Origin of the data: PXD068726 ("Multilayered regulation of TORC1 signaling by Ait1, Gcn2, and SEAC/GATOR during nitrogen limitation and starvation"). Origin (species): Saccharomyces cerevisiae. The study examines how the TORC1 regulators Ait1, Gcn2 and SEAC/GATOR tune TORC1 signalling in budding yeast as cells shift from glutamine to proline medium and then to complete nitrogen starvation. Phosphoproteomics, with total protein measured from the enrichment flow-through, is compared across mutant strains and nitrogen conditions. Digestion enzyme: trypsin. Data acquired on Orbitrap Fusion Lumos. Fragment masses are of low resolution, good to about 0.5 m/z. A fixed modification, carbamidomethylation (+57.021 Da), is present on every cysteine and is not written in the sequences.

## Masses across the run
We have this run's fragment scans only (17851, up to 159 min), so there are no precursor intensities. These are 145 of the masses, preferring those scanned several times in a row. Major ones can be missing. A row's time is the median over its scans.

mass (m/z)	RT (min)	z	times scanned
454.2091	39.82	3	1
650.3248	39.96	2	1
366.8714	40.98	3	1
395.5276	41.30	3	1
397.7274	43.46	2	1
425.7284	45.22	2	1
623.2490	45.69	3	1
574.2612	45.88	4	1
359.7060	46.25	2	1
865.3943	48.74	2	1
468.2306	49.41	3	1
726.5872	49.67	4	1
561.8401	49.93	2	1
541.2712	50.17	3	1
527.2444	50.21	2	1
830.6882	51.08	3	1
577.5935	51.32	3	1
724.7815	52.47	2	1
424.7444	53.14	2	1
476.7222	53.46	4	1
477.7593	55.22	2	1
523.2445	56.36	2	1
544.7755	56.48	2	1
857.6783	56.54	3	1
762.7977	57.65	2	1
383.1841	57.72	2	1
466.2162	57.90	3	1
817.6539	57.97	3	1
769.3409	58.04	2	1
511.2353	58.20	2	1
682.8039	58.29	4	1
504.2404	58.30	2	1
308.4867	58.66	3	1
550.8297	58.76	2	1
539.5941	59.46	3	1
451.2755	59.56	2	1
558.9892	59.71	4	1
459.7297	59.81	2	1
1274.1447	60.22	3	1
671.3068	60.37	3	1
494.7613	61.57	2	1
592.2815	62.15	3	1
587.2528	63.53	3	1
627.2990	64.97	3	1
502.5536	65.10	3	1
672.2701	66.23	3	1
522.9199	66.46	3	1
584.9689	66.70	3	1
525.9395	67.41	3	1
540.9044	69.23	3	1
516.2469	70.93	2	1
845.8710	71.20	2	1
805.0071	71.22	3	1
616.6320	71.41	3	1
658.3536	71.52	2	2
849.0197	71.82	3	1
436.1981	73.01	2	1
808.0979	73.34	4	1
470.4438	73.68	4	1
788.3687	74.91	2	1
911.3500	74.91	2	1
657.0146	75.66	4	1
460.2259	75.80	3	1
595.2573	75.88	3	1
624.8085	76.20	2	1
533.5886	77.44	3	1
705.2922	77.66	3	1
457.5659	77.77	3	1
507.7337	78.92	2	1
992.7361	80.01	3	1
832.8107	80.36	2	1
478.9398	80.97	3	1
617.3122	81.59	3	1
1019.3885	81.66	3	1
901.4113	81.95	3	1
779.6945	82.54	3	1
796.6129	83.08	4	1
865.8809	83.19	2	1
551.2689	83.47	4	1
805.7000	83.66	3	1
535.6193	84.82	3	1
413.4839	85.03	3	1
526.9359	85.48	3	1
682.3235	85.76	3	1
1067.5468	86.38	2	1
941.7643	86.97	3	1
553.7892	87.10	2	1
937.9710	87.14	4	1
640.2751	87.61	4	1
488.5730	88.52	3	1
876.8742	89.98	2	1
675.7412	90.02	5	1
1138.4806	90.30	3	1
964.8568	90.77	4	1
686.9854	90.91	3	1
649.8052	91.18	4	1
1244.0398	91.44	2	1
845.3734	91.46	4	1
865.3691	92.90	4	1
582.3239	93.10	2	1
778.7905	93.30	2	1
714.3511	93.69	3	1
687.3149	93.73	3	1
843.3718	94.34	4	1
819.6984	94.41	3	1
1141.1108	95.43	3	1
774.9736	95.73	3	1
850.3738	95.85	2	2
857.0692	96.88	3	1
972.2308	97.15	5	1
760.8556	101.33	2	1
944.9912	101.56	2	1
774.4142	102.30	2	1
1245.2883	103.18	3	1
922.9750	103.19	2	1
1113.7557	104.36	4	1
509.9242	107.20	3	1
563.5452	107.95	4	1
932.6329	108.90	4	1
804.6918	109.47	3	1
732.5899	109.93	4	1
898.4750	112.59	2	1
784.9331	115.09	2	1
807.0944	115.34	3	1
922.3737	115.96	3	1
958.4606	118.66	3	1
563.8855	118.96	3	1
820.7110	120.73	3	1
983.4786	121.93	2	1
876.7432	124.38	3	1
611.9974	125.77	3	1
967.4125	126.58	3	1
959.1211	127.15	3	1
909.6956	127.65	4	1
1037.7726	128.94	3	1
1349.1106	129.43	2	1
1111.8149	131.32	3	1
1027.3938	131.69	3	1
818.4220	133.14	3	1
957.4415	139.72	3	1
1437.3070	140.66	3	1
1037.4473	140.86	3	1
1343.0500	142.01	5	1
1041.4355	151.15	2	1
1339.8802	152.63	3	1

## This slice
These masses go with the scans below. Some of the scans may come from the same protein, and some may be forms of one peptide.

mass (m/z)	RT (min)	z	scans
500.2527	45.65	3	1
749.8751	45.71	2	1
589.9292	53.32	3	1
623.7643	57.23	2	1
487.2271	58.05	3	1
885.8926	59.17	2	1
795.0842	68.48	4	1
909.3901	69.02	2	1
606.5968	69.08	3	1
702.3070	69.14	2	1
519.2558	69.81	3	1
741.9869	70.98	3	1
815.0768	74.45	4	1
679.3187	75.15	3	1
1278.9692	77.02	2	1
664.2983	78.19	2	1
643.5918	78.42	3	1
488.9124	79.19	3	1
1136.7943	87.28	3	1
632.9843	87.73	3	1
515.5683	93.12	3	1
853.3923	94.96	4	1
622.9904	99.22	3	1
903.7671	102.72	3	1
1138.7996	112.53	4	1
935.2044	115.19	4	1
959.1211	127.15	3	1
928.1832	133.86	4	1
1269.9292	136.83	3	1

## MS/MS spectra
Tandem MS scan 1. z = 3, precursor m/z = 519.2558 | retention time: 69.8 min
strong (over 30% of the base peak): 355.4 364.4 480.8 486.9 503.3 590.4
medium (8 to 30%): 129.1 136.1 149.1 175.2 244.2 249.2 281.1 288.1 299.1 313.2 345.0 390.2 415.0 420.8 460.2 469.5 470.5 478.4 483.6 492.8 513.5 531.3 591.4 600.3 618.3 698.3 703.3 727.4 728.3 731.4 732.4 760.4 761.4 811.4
Matched peaks:
129.1  a(1)
175.2  y(1)
244.2  b(2)
281.1  y(7)^3+
313.2  b(3)-H3PO4
355.4  y(6)-H2O^2+
364.4  y(6)^2+
390.2  y(3)
420.8  y(7)^2+
460.2  b(4)-H3PO4
478.4  b(9)-H3PO4^2+
486.9  prec-H3PO4^3+
503.3  y(4)
513.5  prec-H2O^3+
531.3  b(5)-H3PO4
590.4  y(5)
591.4  y(5) M+1
618.3  b(6)-H3PO4
698.3  b(6)-H2O
727.4  y(6)
728.3  y(6) M+1
731.4  b(7)-H3PO4
732.4  b(7)-H3PO4 M+1
811.4  b(7)-H2O
Peptide matches:
1. RSS[Phospho]FASLHSLQSR | 75%
2. RS[Phospho]SFASLHSLQSR | 20%
These differ only in where the modification sits.
Protein: SNF1 protein kinase subunit beta-1 (SIP1, P32578)

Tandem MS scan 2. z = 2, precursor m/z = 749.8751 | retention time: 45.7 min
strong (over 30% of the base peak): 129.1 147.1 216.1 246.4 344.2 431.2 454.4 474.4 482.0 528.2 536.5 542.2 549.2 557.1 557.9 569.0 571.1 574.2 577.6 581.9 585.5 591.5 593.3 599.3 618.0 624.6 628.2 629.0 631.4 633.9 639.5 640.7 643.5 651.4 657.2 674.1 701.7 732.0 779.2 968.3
Matched peaks:
129.1  y(1)-H2O
147.1  y(1)
216.1  b(2)
246.4  y(2)
344.2  b(3)
577.6  y(5)
599.3  b(6)-H3PO4
628.2  b(12)-H3PO4^2+
Peptide matches:
1. SKQDAS[Phospho]PKPYAVK | 98%
Protein: Large ribosomal subunit protein eL8B (RPL8B, P29453) (or a close relative)

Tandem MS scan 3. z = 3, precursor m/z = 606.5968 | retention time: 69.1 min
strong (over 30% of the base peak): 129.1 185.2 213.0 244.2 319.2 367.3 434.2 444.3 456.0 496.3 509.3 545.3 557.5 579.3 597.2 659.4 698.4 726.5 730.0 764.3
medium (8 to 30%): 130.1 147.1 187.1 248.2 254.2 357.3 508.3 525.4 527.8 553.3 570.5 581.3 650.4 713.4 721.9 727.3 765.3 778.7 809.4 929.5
Matched peaks:
129.1  a(1) or y(1)-H2O
147.1  y(1)
254.2  b(2)
319.2  y(3)
367.3  b(3)
434.2  y(4)
496.3  b(4) or y(8)^2+
570.5  b(10)-H3PO4^2+
581.3  y(5)
597.2  b(5)
650.4  y(6)-H3PO4
726.5  y(12)^2+ or b(6)
730.0  b(13)-H3PO4^2+
778.7  b(13)^2+
809.4  b(7)-H2O
Peptide matches:
1. RPLETETENS[Phospho]FDGDK | 60%
2. RPLETET[Phospho]ENSFDGDK | 35%
These differ only in where the modification sits.
Protein: CWF19-like protein DRN1 (DRN1, P53255)

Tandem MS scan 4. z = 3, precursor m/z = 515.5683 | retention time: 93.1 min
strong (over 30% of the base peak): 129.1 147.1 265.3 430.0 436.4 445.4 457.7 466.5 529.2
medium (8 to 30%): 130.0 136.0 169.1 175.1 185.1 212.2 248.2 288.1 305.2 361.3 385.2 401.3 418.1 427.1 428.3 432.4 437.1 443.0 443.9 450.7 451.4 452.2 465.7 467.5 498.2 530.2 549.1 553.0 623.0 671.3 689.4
Matched peaks:
129.1  y(1)-H2O
147.1  y(1)
175.1  b(2)
248.2  y(2)
265.3  y(5)^2+
361.3  y(3)
432.4  y(4)
452.2  b(8)^2+
457.7  y(12)^3+
498.2  b(5)
529.2  y(5)
530.2  y(5) M+1
Peptide matches:
1. SSSVHS[Phospho]AS[Phospho]LPALTK | 30%
2. SSS[Phospho]VHS[Phospho]ASLPALTK | 25%
3. SSS[Phospho]VHSAS[Phospho]LPALTK | 25%
4. SS[Phospho]SVHS[Phospho]ASLPALTK | 5%
These differ only in where the modification sits.
Protein: SNF1 protein kinase subunit beta-1 (SIP1, P32578)

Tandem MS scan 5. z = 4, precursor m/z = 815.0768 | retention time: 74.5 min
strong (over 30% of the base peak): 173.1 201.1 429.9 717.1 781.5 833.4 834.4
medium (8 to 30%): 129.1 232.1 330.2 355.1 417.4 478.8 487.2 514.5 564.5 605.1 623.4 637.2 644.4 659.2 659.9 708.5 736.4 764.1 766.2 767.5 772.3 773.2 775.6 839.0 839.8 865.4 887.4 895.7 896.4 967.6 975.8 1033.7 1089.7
Matched peaks:
173.1  a(2)
201.1  b(2)
232.1  y(2)
330.2  b(3)
429.9  y(8)-H3PO4^2+
478.8  y(8)^2+
487.2  y(9)-H3PO4^2+
623.4  b(6)
708.5  y(12)^2+ or a(7)
717.1  y(13)-H3PO4^2+
736.4  b(7)
781.5  y(14)-H3PO4^2+
839.0  y(15)-H3PO4^2+
865.4  b(8)
975.8  y(17)-H3PO4^2+
1033.7  y(18)-H3PO4^2+
Peptide matches:
1. SLEVGHIETQDCNDEDDNDDGERTNS[Phospho]GR | 75%
2. SLEVGHIETQDCNDEDDNDDGERT[Phospho]NSGR | 25%
These differ only in where the modification sits.
Protein: Ubiquitin carboxyl-terminal hydrolase 12 (UBP12, P39538)

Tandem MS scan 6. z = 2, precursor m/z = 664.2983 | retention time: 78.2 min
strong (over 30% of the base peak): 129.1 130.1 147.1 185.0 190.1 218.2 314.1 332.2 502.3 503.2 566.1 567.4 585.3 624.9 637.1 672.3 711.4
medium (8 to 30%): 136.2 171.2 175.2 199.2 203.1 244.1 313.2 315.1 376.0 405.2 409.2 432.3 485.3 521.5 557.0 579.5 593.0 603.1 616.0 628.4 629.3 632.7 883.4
Matched peaks:
129.1  y(1)-H2O
147.1  y(1)
175.2  a(2)
185.0  b(2)-H2O
203.1  b(2)
314.1  b(3)-H2O
332.2  b(3)
405.2  y(4)
485.3  y(5)-NH3
502.3  y(5)
585.3  y(6)-H3PO4
672.3  y(7)-H3PO4
883.4  y(8)
Peptide matches:
1. DSEIIST[Phospho]PNGSK | 95%
Protein: Kinetochore protein SPC24 (SPC24, Q04477)

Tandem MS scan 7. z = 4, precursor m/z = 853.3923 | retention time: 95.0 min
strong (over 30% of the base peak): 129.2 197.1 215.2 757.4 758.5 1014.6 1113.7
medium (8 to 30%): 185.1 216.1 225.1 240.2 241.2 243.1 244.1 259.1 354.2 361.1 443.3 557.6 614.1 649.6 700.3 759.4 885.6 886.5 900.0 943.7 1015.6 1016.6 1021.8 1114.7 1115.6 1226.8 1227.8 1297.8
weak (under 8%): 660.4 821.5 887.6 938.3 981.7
Matched peaks:
215.2  a(2)
225.1  b(2)-H2O
243.1  b(2)
354.2  b(3)-H2O
361.1  y(3)
443.3  y(4)-NH3 or y(8)^2+
557.6  y(10)^2+
614.1  y(11)^2+
649.6  y(12)^2+
660.4  y(6)
700.3  y(13)^2+
757.4  y(7)
758.5  y(7) M+1
821.5  y(15)^2+
885.6  y(8)
886.5  y(8) M+1
938.3  y(26)-H3PO4^3+
943.7  y(17)^2+
1014.6  y(9)
1015.6  y(9) M+1
1021.8  y(19)^2+
1113.7  y(10)
1114.7  y(10) M+1
1226.8  y(11)
1227.8  y(11) M+1
1297.8  y(12)
Peptide matches:
1. EIEEDNS[Phospho]DNDKGVDENETAIVEKPSLVGER | 90%
Protein: Transcription factor TFIIIB component B'' (BDP1, P46678)

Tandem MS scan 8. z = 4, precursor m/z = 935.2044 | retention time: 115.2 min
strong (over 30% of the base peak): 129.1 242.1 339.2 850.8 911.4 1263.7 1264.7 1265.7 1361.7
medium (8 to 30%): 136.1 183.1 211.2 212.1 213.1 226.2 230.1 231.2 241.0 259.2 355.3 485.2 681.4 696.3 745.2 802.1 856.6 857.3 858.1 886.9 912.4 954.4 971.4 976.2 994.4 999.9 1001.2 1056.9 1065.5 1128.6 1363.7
Matched peaks:
136.1  imm. Y
231.2  a(2)
259.2  b(2)
681.4  y(12)^2+
696.3  y(5)
802.1  y(14)^2+
850.8  y(15)^2+
911.4  y(8)
912.4  y(8) M+1
954.4  b(8)-NH3
971.4  b(8)
999.9  y(18)^2+
1001.2  y(19)-H3PO4^2+
1065.5  y(10)-H2O or y(20)-H3PO4^2+
1263.7  y(12)-H3PO4
1264.7  y(12)-H3PO4 M+1
1361.7  y(12)
1363.7  b(25)^2+
Peptide matches:
1. EEYNQGLHPSN[Deamidated]GAIQTGLQPLKPT[Phospho]ATGSANYLMR | 65%
2. EEYNQGLHPSNGAIQTGLQ[Deamidated]PLKPT[Phospho]ATGSANYLMR | 5%
3. EEYNQGLHPSNGAIQ[Deamidated]TGLQPLKPT[Phospho]ATGSANYLMR | 5%
4. EEYN[Deamidated]QGLHPSNGAIQTGLQPLKPT[Phospho]ATGSANYLMR | 5%
Protein: Protein SCD5 (SCD5, P34758)

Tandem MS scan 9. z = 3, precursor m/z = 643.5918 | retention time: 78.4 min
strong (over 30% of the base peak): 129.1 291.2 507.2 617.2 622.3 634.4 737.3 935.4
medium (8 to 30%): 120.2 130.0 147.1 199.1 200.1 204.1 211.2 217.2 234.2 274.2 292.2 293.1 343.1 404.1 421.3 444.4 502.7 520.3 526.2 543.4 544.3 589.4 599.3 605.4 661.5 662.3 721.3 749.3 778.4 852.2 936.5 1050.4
Matched peaks:
120.2  imm. F
129.1  y(1)-H2O
147.1  y(1)
204.1  y(2)
211.2  b(3)^2+
274.2  b(2)-H2O or y(3)-NH3
291.2  y(3)
421.3  b(3)
507.2  y(5)
520.3  b(4)
599.3  y(11)-H3PO4^2+
605.4  b(10)-H3PO4^2+
617.2  b(5)-NH3
622.3  y(6)
634.4  b(5)
737.3  y(7)
852.2  y(8) or y(15)-H3PO4^2+
935.4  y(9)-H3PO4
936.5  y(9)-H3PO4 M+1
1050.4  y(10)-H3PO4
Peptide matches:
1. KYEVNFDT[Phospho]DDDTDSGK | 99%
Protein: Protein BCP1 (BCP1, Q06338)

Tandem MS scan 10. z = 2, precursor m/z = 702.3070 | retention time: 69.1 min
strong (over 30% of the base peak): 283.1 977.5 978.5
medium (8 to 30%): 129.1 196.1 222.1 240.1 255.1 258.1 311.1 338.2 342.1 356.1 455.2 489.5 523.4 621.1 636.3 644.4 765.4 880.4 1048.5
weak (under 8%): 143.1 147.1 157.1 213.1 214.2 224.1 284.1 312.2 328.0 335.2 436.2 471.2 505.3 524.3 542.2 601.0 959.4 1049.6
Matched peaks:
129.1  y(1)-H2O
147.1  y(1)
157.1  b(2)-H3PO4
255.1  b(2)
258.1  b(3)-H3PO4
328.0  a(3)
335.2  y(3)
338.2  b(3)-H2O
356.1  b(3)
436.2  y(4)
489.5  y(9)^2+
505.3  y(5)-H2O
523.4  y(5)
524.3  y(5) M+1
636.3  y(6)
765.4  y(7)
880.4  y(8)
959.4  y(9)-H2O
977.5  y(9)
978.5  y(9) M+1
1048.5  y(10)
1049.6  y(10) M+1
Peptide matches:
1. S[Phospho]STAPDEISTSTK | 50%
2. SS[Phospho]TAPDEISTSTK | 45%
These differ only in where the modification sits.
Protein: Polyphosphatidylinositol phosphatase INP52 (INP52, P50942)

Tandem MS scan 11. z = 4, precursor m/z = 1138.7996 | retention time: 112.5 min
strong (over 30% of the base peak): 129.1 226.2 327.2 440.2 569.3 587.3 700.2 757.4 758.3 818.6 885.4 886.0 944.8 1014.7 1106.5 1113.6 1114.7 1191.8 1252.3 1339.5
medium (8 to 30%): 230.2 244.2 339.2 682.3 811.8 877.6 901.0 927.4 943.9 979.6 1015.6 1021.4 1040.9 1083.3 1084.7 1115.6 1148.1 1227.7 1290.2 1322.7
Matched peaks:
327.2  b(3)
440.2  b(4)
569.3  b(5)-H2O
587.3  b(5)
682.3  b(6)-H2O
700.2  b(6) or y(13)^2+
757.4  y(7)
885.4  y(8)
886.0  y(16)^2+
927.4  b(16)-H3PO4^2+
1014.7  y(9)
1015.6  y(9) M+1
1021.4  y(19)^2+
1113.6  y(10)
1114.7  y(10) M+1
1191.8  b(20)^2+
1252.3  y(33)^3+
1322.7  a(11) or y(35)^3+
Peptide matches:
1. TPQLFIPES[Phospho]KEIEEDNSDNDKGVDENETAIVEKPSLVGER isolated at M+1 | 45%
2. TPQLFIPESKEIEEDNS[Phospho]DNDKGVDENETAIVEKPSLVGER isolated at M+1 | 40%
These differ only in where the modification sits.
Protein: Transcription factor TFIIIB component B'' (BDP1, P46678)

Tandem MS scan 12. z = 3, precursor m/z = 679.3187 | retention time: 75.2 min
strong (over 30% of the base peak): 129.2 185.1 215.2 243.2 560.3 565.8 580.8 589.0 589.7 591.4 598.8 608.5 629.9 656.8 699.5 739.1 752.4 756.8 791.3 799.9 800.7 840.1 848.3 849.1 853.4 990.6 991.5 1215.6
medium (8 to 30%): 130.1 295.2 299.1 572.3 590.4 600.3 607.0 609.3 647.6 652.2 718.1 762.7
Matched peaks:
215.2  a(2)
243.2  b(2)
295.2  y(5)^2+
572.3  y(5)-NH3
598.8  y(15)^3+
608.5  y(10)^2+
699.5  y(12)-H3PO4^2+
752.4  y(6)
849.1  y(14)^2+
853.4  y(7)
990.6  y(8)
991.5  y(8) M+1
1215.6  y(10)
Peptide matches:
1. IEPSNIS[Phospho]PQHTYSNNVR | 95%
2. IEPS[Phospho]NISPQHTYSNNVR | 5%
These differ only in where the modification sits.
Protein: Protein SCD5 (SCD5, P34758)

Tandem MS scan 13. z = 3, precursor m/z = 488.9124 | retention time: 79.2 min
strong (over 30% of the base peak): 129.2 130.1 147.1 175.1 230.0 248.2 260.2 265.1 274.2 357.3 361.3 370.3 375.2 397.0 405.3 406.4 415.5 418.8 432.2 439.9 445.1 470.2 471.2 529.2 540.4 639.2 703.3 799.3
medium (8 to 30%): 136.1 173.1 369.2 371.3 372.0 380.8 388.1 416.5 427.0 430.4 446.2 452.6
Matched peaks:
129.2  y(1)-H2O
147.1  y(1)
175.1  b(2)
248.2  y(2)
361.3  y(3)
369.2  y(10)^3+ or y(11)-H3PO4^3+
405.3  y(7)^2+
432.2  y(4)
529.2  y(5)
Peptide matches:
1. SSSVHSAS[Phospho]LPALTK | 50%
2. SSSVHS[Phospho]ASLPALTK | 25%
3. SSS[Phospho]VHSASLPALTK | 20%
These differ only in where the modification sits.
Protein: SNF1 protein kinase subunit beta-1 (SIP1, P32578)

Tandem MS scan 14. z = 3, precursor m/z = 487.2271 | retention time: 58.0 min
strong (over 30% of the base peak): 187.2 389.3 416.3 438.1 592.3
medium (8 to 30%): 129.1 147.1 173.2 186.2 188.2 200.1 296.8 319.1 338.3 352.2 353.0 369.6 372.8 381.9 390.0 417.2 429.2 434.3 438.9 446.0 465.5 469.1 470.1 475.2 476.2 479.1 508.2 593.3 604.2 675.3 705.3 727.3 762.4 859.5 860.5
Matched peaks: -
Peptide matches: unidentified

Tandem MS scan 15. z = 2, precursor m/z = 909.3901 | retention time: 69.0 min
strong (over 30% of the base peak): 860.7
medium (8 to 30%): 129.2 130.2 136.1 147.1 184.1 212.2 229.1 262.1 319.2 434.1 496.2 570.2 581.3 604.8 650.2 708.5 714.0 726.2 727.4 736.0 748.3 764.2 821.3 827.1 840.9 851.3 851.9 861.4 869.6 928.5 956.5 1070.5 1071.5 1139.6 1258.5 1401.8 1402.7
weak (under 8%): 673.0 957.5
Matched peaks:
129.2  a(1)
147.1  y(1)
262.1  y(2)
319.2  y(3)
434.1  y(4)
496.2  b(4)
570.2  b(10)-H3PO4^2+
581.3  y(5)
650.2  y(6)-H3PO4
708.5  b(6)-H2O
726.2  b(6) or y(12)^2+
748.3  y(6)
764.2  y(7)-H3PO4
860.7  prec-H3PO4^2+
928.5  a(8)
956.5  b(8)
957.5  b(8) M+1
1070.5  b(9)
1139.6  b(10)-H3PO4
Peptide matches:
1. RPLETETENS[Phospho]FDGDK | 99%
Protein: CWF19-like protein DRN1 (DRN1, P53255)

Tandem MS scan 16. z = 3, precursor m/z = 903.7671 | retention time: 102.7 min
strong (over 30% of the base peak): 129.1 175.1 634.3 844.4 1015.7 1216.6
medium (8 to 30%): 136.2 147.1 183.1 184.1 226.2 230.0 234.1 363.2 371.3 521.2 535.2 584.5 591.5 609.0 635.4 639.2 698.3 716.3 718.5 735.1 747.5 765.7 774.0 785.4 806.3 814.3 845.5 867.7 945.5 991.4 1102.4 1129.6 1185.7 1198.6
Matched peaks:
129.1  y(1)-H2O
147.1  y(1)
234.1  y(2)
363.2  y(3)
609.0  b(11)^2+
634.3  y(6)
635.4  y(6) M+1
747.5  y(7) or y(14)^2+
844.4  y(8)
845.5  y(8) M+1
945.5  y(9)
1015.7  b(9)
1129.6  b(10)
1185.7  y(12)-H3PO4
1198.6  b(11)-H2O
1216.6  b(11)
Peptide matches:
1. STLLRDDVDNSPLGS[Phospho]NTPLPSSESK | 55%
2. STLLRDDVDNSPLGSNT[Phospho]PLPSSESK | 40%
These differ only in where the modification sits.
Protein: Vacuolar membrane-associated protein IML1 (IML1, P47170)

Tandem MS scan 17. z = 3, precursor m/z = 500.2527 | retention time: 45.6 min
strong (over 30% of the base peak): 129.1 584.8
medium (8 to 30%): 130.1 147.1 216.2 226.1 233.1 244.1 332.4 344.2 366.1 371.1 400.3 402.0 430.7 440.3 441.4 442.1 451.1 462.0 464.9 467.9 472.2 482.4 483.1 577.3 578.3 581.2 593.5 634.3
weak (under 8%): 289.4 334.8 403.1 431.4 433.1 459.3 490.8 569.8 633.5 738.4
Same neutral mass as scan 2, in a different charge state and at about the same time. Recurring here: scan 2's b(2), b(3), y(1) and y(5).
Matched peaks:
129.1  y(1)-H2O
147.1  y(1)
216.2  b(2)
289.4  y(5)^2+
344.2  b(3)
402.0  y(7)^2+
442.1  b(4)-NH3
459.3  b(4)
462.0  b(8)^2+
467.9  prec-H3PO4^3+
577.3  y(5)
593.5  y(11)-H3PO4^2+
633.5  y(11)-H2O^2+
Peptide matches:
1. SKQDAS[Phospho]PKPYAVK | 99%
Protein: Large ribosomal subunit protein eL8B (RPL8B, P29453) (or a close relative)

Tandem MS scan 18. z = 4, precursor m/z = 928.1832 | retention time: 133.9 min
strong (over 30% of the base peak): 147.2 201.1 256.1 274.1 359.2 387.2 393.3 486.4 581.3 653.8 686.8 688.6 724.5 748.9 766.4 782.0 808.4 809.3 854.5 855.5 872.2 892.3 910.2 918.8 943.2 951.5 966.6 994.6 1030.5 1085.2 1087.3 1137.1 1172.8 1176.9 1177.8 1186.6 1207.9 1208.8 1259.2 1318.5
Matched peaks:
147.2  y(1)
274.1  b(3)
387.2  b(4)
393.3  y(3)
486.4  b(5)
724.5  y(19)^3+
854.5  y(7)
1207.9  y(22)^2+
1208.8  b(24)-H3PO4^2+
Peptide matches:
1. ASDLVDT[Phospho]PSNNTAATADTTHLHEALDIVCSDFVK isolated at M+1 | 40%
2. ASDLVDTPS[Phospho]NNTAATADTTHLHEALDIVCSDFVK isolated at M+1 | 20%
3. ASDLVDTPSNNTAAT[Phospho]ADTTHLHEALDIVCSDFVK isolated at M+1 | 10%
4. ASDLVDTPSNNT[Phospho]AATADTTHLHEALDIVCSDFVK isolated at M+1 | 10%
These differ only in where the modification sits.
Protein: Mediator of RNA polymerase II transcription subunit 5 (NUT1, P53114), if the peptide is right

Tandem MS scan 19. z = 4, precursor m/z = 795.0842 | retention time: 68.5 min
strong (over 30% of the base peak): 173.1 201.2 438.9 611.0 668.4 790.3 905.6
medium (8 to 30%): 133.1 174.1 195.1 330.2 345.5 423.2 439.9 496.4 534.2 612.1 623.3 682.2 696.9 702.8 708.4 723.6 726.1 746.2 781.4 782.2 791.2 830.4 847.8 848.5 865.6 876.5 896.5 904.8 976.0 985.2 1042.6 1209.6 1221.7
Matched peaks:
173.1  a(2)
201.2  b(2)
330.2  b(3)
438.9  y(8)^2+
496.4  y(9)^2+
534.2  y(5)
611.0  y(11)^2+
623.3  b(6)
668.4  y(12)^2+
708.4  a(7)
726.1  y(13)^2+
781.4  y(14)-H2O^2+
790.3  y(14)^2+
847.8  y(15)^2+
865.6  b(8)
876.5  y(8)
904.8  y(16)^2+
976.0  y(17)-H2O^2+
985.2  y(17)^2+
1042.6  y(18)^2+
1209.6  b(11)
1221.7  y(21)^2+
Peptide matches:
1. SLEVGHIETQDCNDEDDNDDGERTNSGR | 99%
Protein: Ubiquitin carboxyl-terminal hydrolase 12 (UBP12, P39538)

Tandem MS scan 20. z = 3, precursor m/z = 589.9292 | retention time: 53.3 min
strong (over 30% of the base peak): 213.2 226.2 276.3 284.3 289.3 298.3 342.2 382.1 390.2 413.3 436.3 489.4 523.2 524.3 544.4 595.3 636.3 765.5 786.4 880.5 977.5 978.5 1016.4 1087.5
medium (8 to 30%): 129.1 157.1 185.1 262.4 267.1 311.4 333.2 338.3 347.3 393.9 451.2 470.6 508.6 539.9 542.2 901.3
Matched peaks:
129.1  a(1) or y(1)-H2O
262.4  y(5)^2+
347.3  b(6)-H3PO4^2+
436.3  y(4)
489.4  y(9)^2+
508.6  b(14)-H3PO4^3+
523.2  y(5)
636.3  y(6)
765.5  y(7)
880.5  y(8)
977.5  y(9)
978.5  y(9) M+1
Peptide matches:
1. RKS[Phospho]S[Phospho]TAPDEISTSTK | 45%
2. RKSS[Phospho]T[Phospho]APDEISTSTK | 30%
3. RKS[Phospho]ST[Phospho]APDEISTSTK | 25%
These differ only in where the modification sits.
Protein: Polyphosphatidylinositol phosphatase INP52 (INP52, P50942)

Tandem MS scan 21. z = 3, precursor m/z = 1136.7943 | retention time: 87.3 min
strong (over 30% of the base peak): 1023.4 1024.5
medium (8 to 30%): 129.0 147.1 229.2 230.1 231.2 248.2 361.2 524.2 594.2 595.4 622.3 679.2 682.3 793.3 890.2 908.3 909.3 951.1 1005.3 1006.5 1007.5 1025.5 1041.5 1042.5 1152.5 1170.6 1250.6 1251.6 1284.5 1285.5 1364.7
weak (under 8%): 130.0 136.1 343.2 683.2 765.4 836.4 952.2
Matched peaks:
129.0  y(1)-H2O or a(1)
136.1  imm. Y
147.1  y(1)
230.1  y(2)-H2O
248.2  y(2)
343.2  y(3)-H2O
361.2  y(3)
524.2  y(4)
595.4  y(5)
622.3  b(6)
679.2  b(7)
682.3  y(6)
683.2  y(6) M+1
765.4  a(8)
908.3  b(9) or y(16)^2+
1006.5  b(10)-NH3
1007.5  b(10)-NH3 M+1
1023.4  b(10)
1024.5  b(10) M+1
1041.5  y(9)
1042.5  y(9) M+1
1152.5  y(10)-H2O
1170.6  y(10)
1250.6  b(12)
1251.6  b(12) M+1
1284.5  y(11)
1285.5  y(11) M+1
Peptide matches:
1. RGSSSFGNDDINNNDDDDDANEDDESAYLTK | 99%
Protein: SIT4-associating protein SAP155 (SAP155, P43612)

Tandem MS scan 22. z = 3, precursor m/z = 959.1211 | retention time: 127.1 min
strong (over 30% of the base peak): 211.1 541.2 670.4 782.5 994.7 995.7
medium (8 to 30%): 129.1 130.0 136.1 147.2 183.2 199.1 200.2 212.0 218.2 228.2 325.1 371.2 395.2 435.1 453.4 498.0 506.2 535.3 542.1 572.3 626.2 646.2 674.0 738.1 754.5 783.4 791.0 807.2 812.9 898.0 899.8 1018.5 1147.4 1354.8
Matched peaks:
129.1  y(1)-H2O
130.0  y(1)-NH3
136.1  imm. Y
147.2  y(1)
211.1  b(2)-NH3
218.2  y(2)
228.2  b(2)
498.0  y(9)^2+
541.2  y(5)
542.1  y(5) M+1
670.4  y(6)
791.0  b(14)^2+
994.7  y(19)^2+ or y(9)
Peptide matches:
1. VQSQS[Phospho]NYGIYSSDAQGDPNLEPLIAK isolated at M+1 | 25%
2. VQS[Phospho]QSNYGIYSSDAQGDPNLEPLIAK isolated at M+1 | 20%
3. VQSQSNYGIYSS[Phospho]DAQGDPNLEPLIAK isolated at M+1 | 20%
4. VQSQSNYGIYS[Phospho]SDAQGDPNLEPLIAK isolated at M+1 | 15%
These differ only in where the modification sits.
Protein: Mediator of RNA polymerase II transcription subunit 5 (NUT1, P53114), if the peptide is right

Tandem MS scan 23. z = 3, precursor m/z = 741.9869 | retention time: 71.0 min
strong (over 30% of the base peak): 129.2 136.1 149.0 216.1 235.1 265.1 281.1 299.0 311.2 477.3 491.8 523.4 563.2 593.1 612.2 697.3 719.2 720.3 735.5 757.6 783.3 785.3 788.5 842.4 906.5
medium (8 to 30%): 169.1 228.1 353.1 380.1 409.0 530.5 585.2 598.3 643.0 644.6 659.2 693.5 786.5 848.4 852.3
Matched peaks:
136.1  imm. Y
235.1  b(2)
380.1  b(3)-H2O
409.0  y(3)
523.4  y(4) or y(13)^3+
612.2  y(10)^2+
783.3  y(6)
852.3  y(7)-H3PO4
Peptide matches:
1. HPYEEFPTGSKS[Phospho]PYNM[Oxidation]SR isolated at M+1 | 75%
2. HPYEEFPTGS[Phospho]KSPYNM[Oxidation]SR isolated at M+1 | 10%
These differ only in where the modification sits.
Protein: RNA-binding protein VTS1 (VTS1, Q08831)

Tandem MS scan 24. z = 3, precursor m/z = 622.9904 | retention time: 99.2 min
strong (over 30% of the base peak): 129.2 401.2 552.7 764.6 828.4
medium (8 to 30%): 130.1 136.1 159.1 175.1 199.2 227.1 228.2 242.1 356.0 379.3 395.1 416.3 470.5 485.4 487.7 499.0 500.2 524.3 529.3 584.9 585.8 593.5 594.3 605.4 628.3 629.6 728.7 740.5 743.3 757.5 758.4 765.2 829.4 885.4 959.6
Matched peaks:
175.1  y(1)
242.1  b(2)
379.3  y(6)^2+
401.2  y(3)
529.3  y(4)
552.7  y(15)-H3PO4^3+
594.3  y(10)^2+
628.3  y(5)
757.5  y(6)
764.6  y(14)-H3PO4^2+
828.4  y(7)
829.4  y(7) M+1
959.6  y(8)
Peptide matches:
1. LKAS[Phospho]SLDLMAEVKPER | 55%
2. LKASS[Phospho]LDLMAEVKPER | 40%
These differ only in where the modification sits.
Protein: SNF1 protein kinase subunit beta-1 (SIP1, P32578)

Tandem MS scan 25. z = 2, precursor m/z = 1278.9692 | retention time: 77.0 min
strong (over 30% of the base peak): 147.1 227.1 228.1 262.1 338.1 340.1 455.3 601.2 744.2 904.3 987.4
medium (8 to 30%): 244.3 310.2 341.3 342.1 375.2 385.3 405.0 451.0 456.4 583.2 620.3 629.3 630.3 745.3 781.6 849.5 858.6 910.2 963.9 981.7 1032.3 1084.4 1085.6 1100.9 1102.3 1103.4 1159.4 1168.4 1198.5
Matched peaks:
147.1  y(1)
262.1  y(2)
375.2  y(3)
583.2  y(5)-H2O
601.2  y(5)
629.3  b(5)
744.2  b(6)
858.6  b(7)
987.4  b(8)
1084.4  b(9)-H2O
1102.3  b(9)
1103.4  b(9) M+1
1198.5  b(10)-H2O
Peptide matches:
1. ERNNDDNEDNEGS[Phospho]EEEPEIDQ | 99%
Protein: Transcription factor TFIIIB component B'' (BDP1, P46678)

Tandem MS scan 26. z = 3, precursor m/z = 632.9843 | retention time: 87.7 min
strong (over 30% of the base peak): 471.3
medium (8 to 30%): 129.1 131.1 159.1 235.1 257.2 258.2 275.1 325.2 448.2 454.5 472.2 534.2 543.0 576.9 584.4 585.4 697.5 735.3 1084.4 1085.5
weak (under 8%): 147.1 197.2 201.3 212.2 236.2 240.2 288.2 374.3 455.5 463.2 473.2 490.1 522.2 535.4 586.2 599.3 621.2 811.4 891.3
Matched peaks:
129.1  y(1)-H2O
131.1  a(2)
147.1  y(1)
159.1  b(2)
257.2  y(2)-H2O
258.2  y(2)-NH3
275.1  y(2)
288.2  b(3)
374.3  y(3)
471.3  y(4)
472.2  y(4) M+1
522.2  b(5)
584.4  y(5)
585.4  y(5) M+1
621.2  b(6)
697.5  y(6)
735.3  b(7)
811.4  y(7)
891.3  b(9)-H3PO4
Peptide matches:
1. SAEPHVNSS[Phospho]PNLIPVQK | 75%
2. SAEPHVNS[Phospho]SPNLIPVQK | 25%
These differ only in where the modification sits.
Protein: RNA-binding protein VTS1 (VTS1, Q08831)

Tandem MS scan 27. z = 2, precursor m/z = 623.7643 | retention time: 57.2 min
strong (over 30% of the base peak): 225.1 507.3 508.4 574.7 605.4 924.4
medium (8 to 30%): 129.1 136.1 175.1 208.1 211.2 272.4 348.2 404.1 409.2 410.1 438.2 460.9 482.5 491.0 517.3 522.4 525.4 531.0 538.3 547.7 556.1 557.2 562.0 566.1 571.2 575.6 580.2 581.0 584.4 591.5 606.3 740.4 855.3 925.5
Matched peaks:
136.1  imm. Y
175.1  y(1)
225.1  b(2)
409.2  b(4)-H3PO4
538.3  y(4)
574.7  prec-H3PO4^2+
580.2  y(9)^2+ or a(5)
740.4  y(6)
855.3  y(7)
924.4  y(8)-H3PO4
925.5  y(8)-H3PO4 M+1
Peptide matches:
1. SHS[Phospho]DTTLSYR | 99%
Protein: Protein SCD5 (SCD5, P34758)

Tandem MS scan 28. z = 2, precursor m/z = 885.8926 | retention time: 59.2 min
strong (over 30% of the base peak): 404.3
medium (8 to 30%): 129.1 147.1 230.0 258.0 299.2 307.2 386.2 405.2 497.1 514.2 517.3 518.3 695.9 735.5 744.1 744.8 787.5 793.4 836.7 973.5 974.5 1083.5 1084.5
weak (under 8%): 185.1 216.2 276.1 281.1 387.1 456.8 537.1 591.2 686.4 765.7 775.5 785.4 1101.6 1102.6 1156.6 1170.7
Matched peaks:
129.1  y(1)-H2O
147.1  y(1)
307.2  y(2)
386.2  y(3)-H2O
404.3  y(3)
405.2  y(3) M+1
514.2  b(10)-H3PO4^2+
517.3  y(4)
591.2  y(9)-H2O^2+
735.5  y(12)-H2O^2+
744.1  y(13)-H3PO4^2+
744.8  y(12)^2+
775.5  y(6)
787.5  y(14)-H3PO4^2+
973.5  y(8)-H3PO4
974.5  y(8)-H3PO4 M+1
1101.6  y(9)-H3PO4
1102.6  y(9)-H3PO4 M+1
1156.6  b(11)-H3PO4
Peptide matches:
1. VSPSNSKS[Phospho]EEELPCK | 70%
2. VS[Phospho]PSNSKSEEELPCK | 10%
3. VSPSNS[Phospho]KSEEELPCK | 10%
4. VSPS[Phospho]NSKSEEELPCK | 5%
These differ only in where the modification sits.
Protein: Polyphosphatidylinositol phosphatase INP52 (INP52, P50942)

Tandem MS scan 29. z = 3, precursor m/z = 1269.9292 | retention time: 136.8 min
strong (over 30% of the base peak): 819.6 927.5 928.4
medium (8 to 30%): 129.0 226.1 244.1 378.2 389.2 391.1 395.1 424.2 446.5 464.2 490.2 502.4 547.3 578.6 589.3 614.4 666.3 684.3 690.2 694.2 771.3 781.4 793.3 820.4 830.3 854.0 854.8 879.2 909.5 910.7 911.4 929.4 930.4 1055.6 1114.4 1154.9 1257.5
Matched peaks:
129.0  y(1)-H2O
464.2  y(10)^2+
490.2  y(5)
547.3  b(5)
589.3  y(6)
666.3  a(6) or y(14)^2+
694.2  b(6)
793.3  b(7)
830.3  y(9)
854.0  y(18)-H3PO4^2+
909.5  y(10)-H2O
927.5  y(10)
928.4  y(10) M+1
1055.6  y(11)
1114.4  b(10)
Peptide matches:
1. DSTNEFVGS[Phospho]PSLTSPQYIPS[Phospho]PLSSTKPPGSVNSAAK | 30%
2. DSTNEFVGSPSLTS[Phospho]PQYIPS[Phospho]PLSSTKPPGSVNSAAK | 25%
3. DSTNEFVGSPS[Phospho]LTSPQYIPS[Phospho]PLSSTKPPGSVNSAAK | 5%
These differ only in where the modification sits.
Protein: Mediator of RNA polymerase II transcription subunit 5 (NUT1, P53114), if the peptide is right

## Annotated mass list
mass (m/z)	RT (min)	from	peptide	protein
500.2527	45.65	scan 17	SKQDAS[Phospho]PKPYAVK	RPL8B (or a close relative)
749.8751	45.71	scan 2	SKQDAS[Phospho]PKPYAVK	RPL8B (or a close relative)
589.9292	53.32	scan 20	RKS[Phospho]S[Phospho]TAPDEISTSTK (site uncertain)	INP52
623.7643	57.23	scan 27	SHS[Phospho]DTTLSYR	SCD5
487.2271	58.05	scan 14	not assigned	-
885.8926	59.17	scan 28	VSPSNSKS[Phospho]EEELPCK (site uncertain)	INP52
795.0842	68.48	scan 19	SLEVGHIETQDCNDEDDNDDGERTNSGR	UBP12
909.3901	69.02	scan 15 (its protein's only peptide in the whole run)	RPLETETENS[Phospho]FDGDK	DRN1 (rests on one peptide)
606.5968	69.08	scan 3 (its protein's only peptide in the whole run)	RPLETETENS[Phospho]FDGDK (site uncertain)	DRN1 (rests on one peptide)
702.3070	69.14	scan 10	S[Phospho]STAPDEISTSTK (site uncertain)	INP52
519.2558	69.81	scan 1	RSS[Phospho]FASLHSLQSR (site uncertain)	SIP1
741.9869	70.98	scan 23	HPYEEFPTGSKS[Phospho]PYNM[Oxidation]SR isolated at M+1 (site uncertain)	VTS1
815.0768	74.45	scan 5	SLEVGHIETQDCNDEDDNDDGERTNS[Phospho]GR (site uncertain)	UBP12
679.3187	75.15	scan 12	IEPSNIS[Phospho]PQHTYSNNVR (site uncertain)	SCD5
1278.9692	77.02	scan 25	ERNNDDNEDNEGS[Phospho]EEEPEIDQ	BDP1
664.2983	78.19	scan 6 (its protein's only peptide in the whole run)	DSEIIST[Phospho]PNGSK	SPC24 (rests on one peptide)
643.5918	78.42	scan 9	KYEVNFDT[Phospho]DDDTDSGK	BCP1
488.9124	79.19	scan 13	SSSVHSAS[Phospho]LPALTK (site uncertain)	SIP1
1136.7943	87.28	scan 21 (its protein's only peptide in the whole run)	RGSSSFGNDDINNNDDDDDANEDDESAYLTK	SAP155 (rests on one peptide)
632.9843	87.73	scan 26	SAEPHVNSS[Phospho]PNLIPVQK (site uncertain)	VTS1
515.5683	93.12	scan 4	SSSVHS[Phospho]AS[Phospho]LPALTK (site uncertain)	SIP1
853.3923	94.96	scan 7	EIEEDNS[Phospho]DNDKGVDENETAIVEKPSLVGER	BDP1
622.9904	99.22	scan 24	LKAS[Phospho]SLDLMAEVKPER (site uncertain)	SIP1
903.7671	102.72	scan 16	STLLRDDVDNSPLGS[Phospho]NTPLPSSESK (site uncertain)	IML1
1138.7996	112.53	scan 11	TPQLFIPES[Phospho]KEIEEDNSDNDKGVDENETAIVEKPSLVGER isolated at M+1 (site uncertain)	BDP1
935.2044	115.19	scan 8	EEYNQGLHPSN[Deamidated]GAIQTGLQPLKPT[Phospho]ATGSANYLMR (uncertain)	SCD5
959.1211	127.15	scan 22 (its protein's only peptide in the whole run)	VQSQS[Phospho]NYGIYSSDAQGDPNLEPLIAK isolated at M+1 (only a guess)	NUT1, if the peptide is right (rests on one peptide)
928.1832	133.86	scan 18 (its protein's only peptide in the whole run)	ASDLVDT[Phospho]PSNNTAATADTTHLHEALDIVCSDFVK isolated at M+1 (only a guess)	NUT1, if the peptide is right (rests on one peptide)
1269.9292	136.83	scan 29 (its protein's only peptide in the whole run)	DSTNEFVGS[Phospho]PSLTSPQYIPS[Phospho]PLSSTKPPGSVNSAAK (only a guess)	NUT1, if the peptide is right (rests on one peptide)

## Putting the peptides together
- Scans 1, 4, 13 and 24: 3 peptides of SNF1 protein kinase subunit beta-1 (SIP1, P32578). These scans cover residues 204-217, 383-395 and 640-655 of its 815 residues.
- Scans 7, 11 and 25: 3 peptides of Transcription factor TFIIIB component B'' (BDP1, P46678). These scans cover residues 33-72 and 574-594 of its 594 residues.
- Scans 8, 12 and 27: 3 peptides of Protein SCD5 (SCD5, P34758). These scans cover residues 55-64, 425-458 and 558-574 of its 872 residues.
- Scans 10, 20 and 28: 3 peptides of Polyphosphatidylinositol phosphatase INP52 (INP52, P50942). These scans cover residues 1079-1093 and 1141-1155 of its 1183 residues.
- Scans 23 and 26: 2 peptides of RNA-binding protein VTS1 (VTS1, Q08831). These scans cover residues 3-20 and 311-327 of its 523 residues.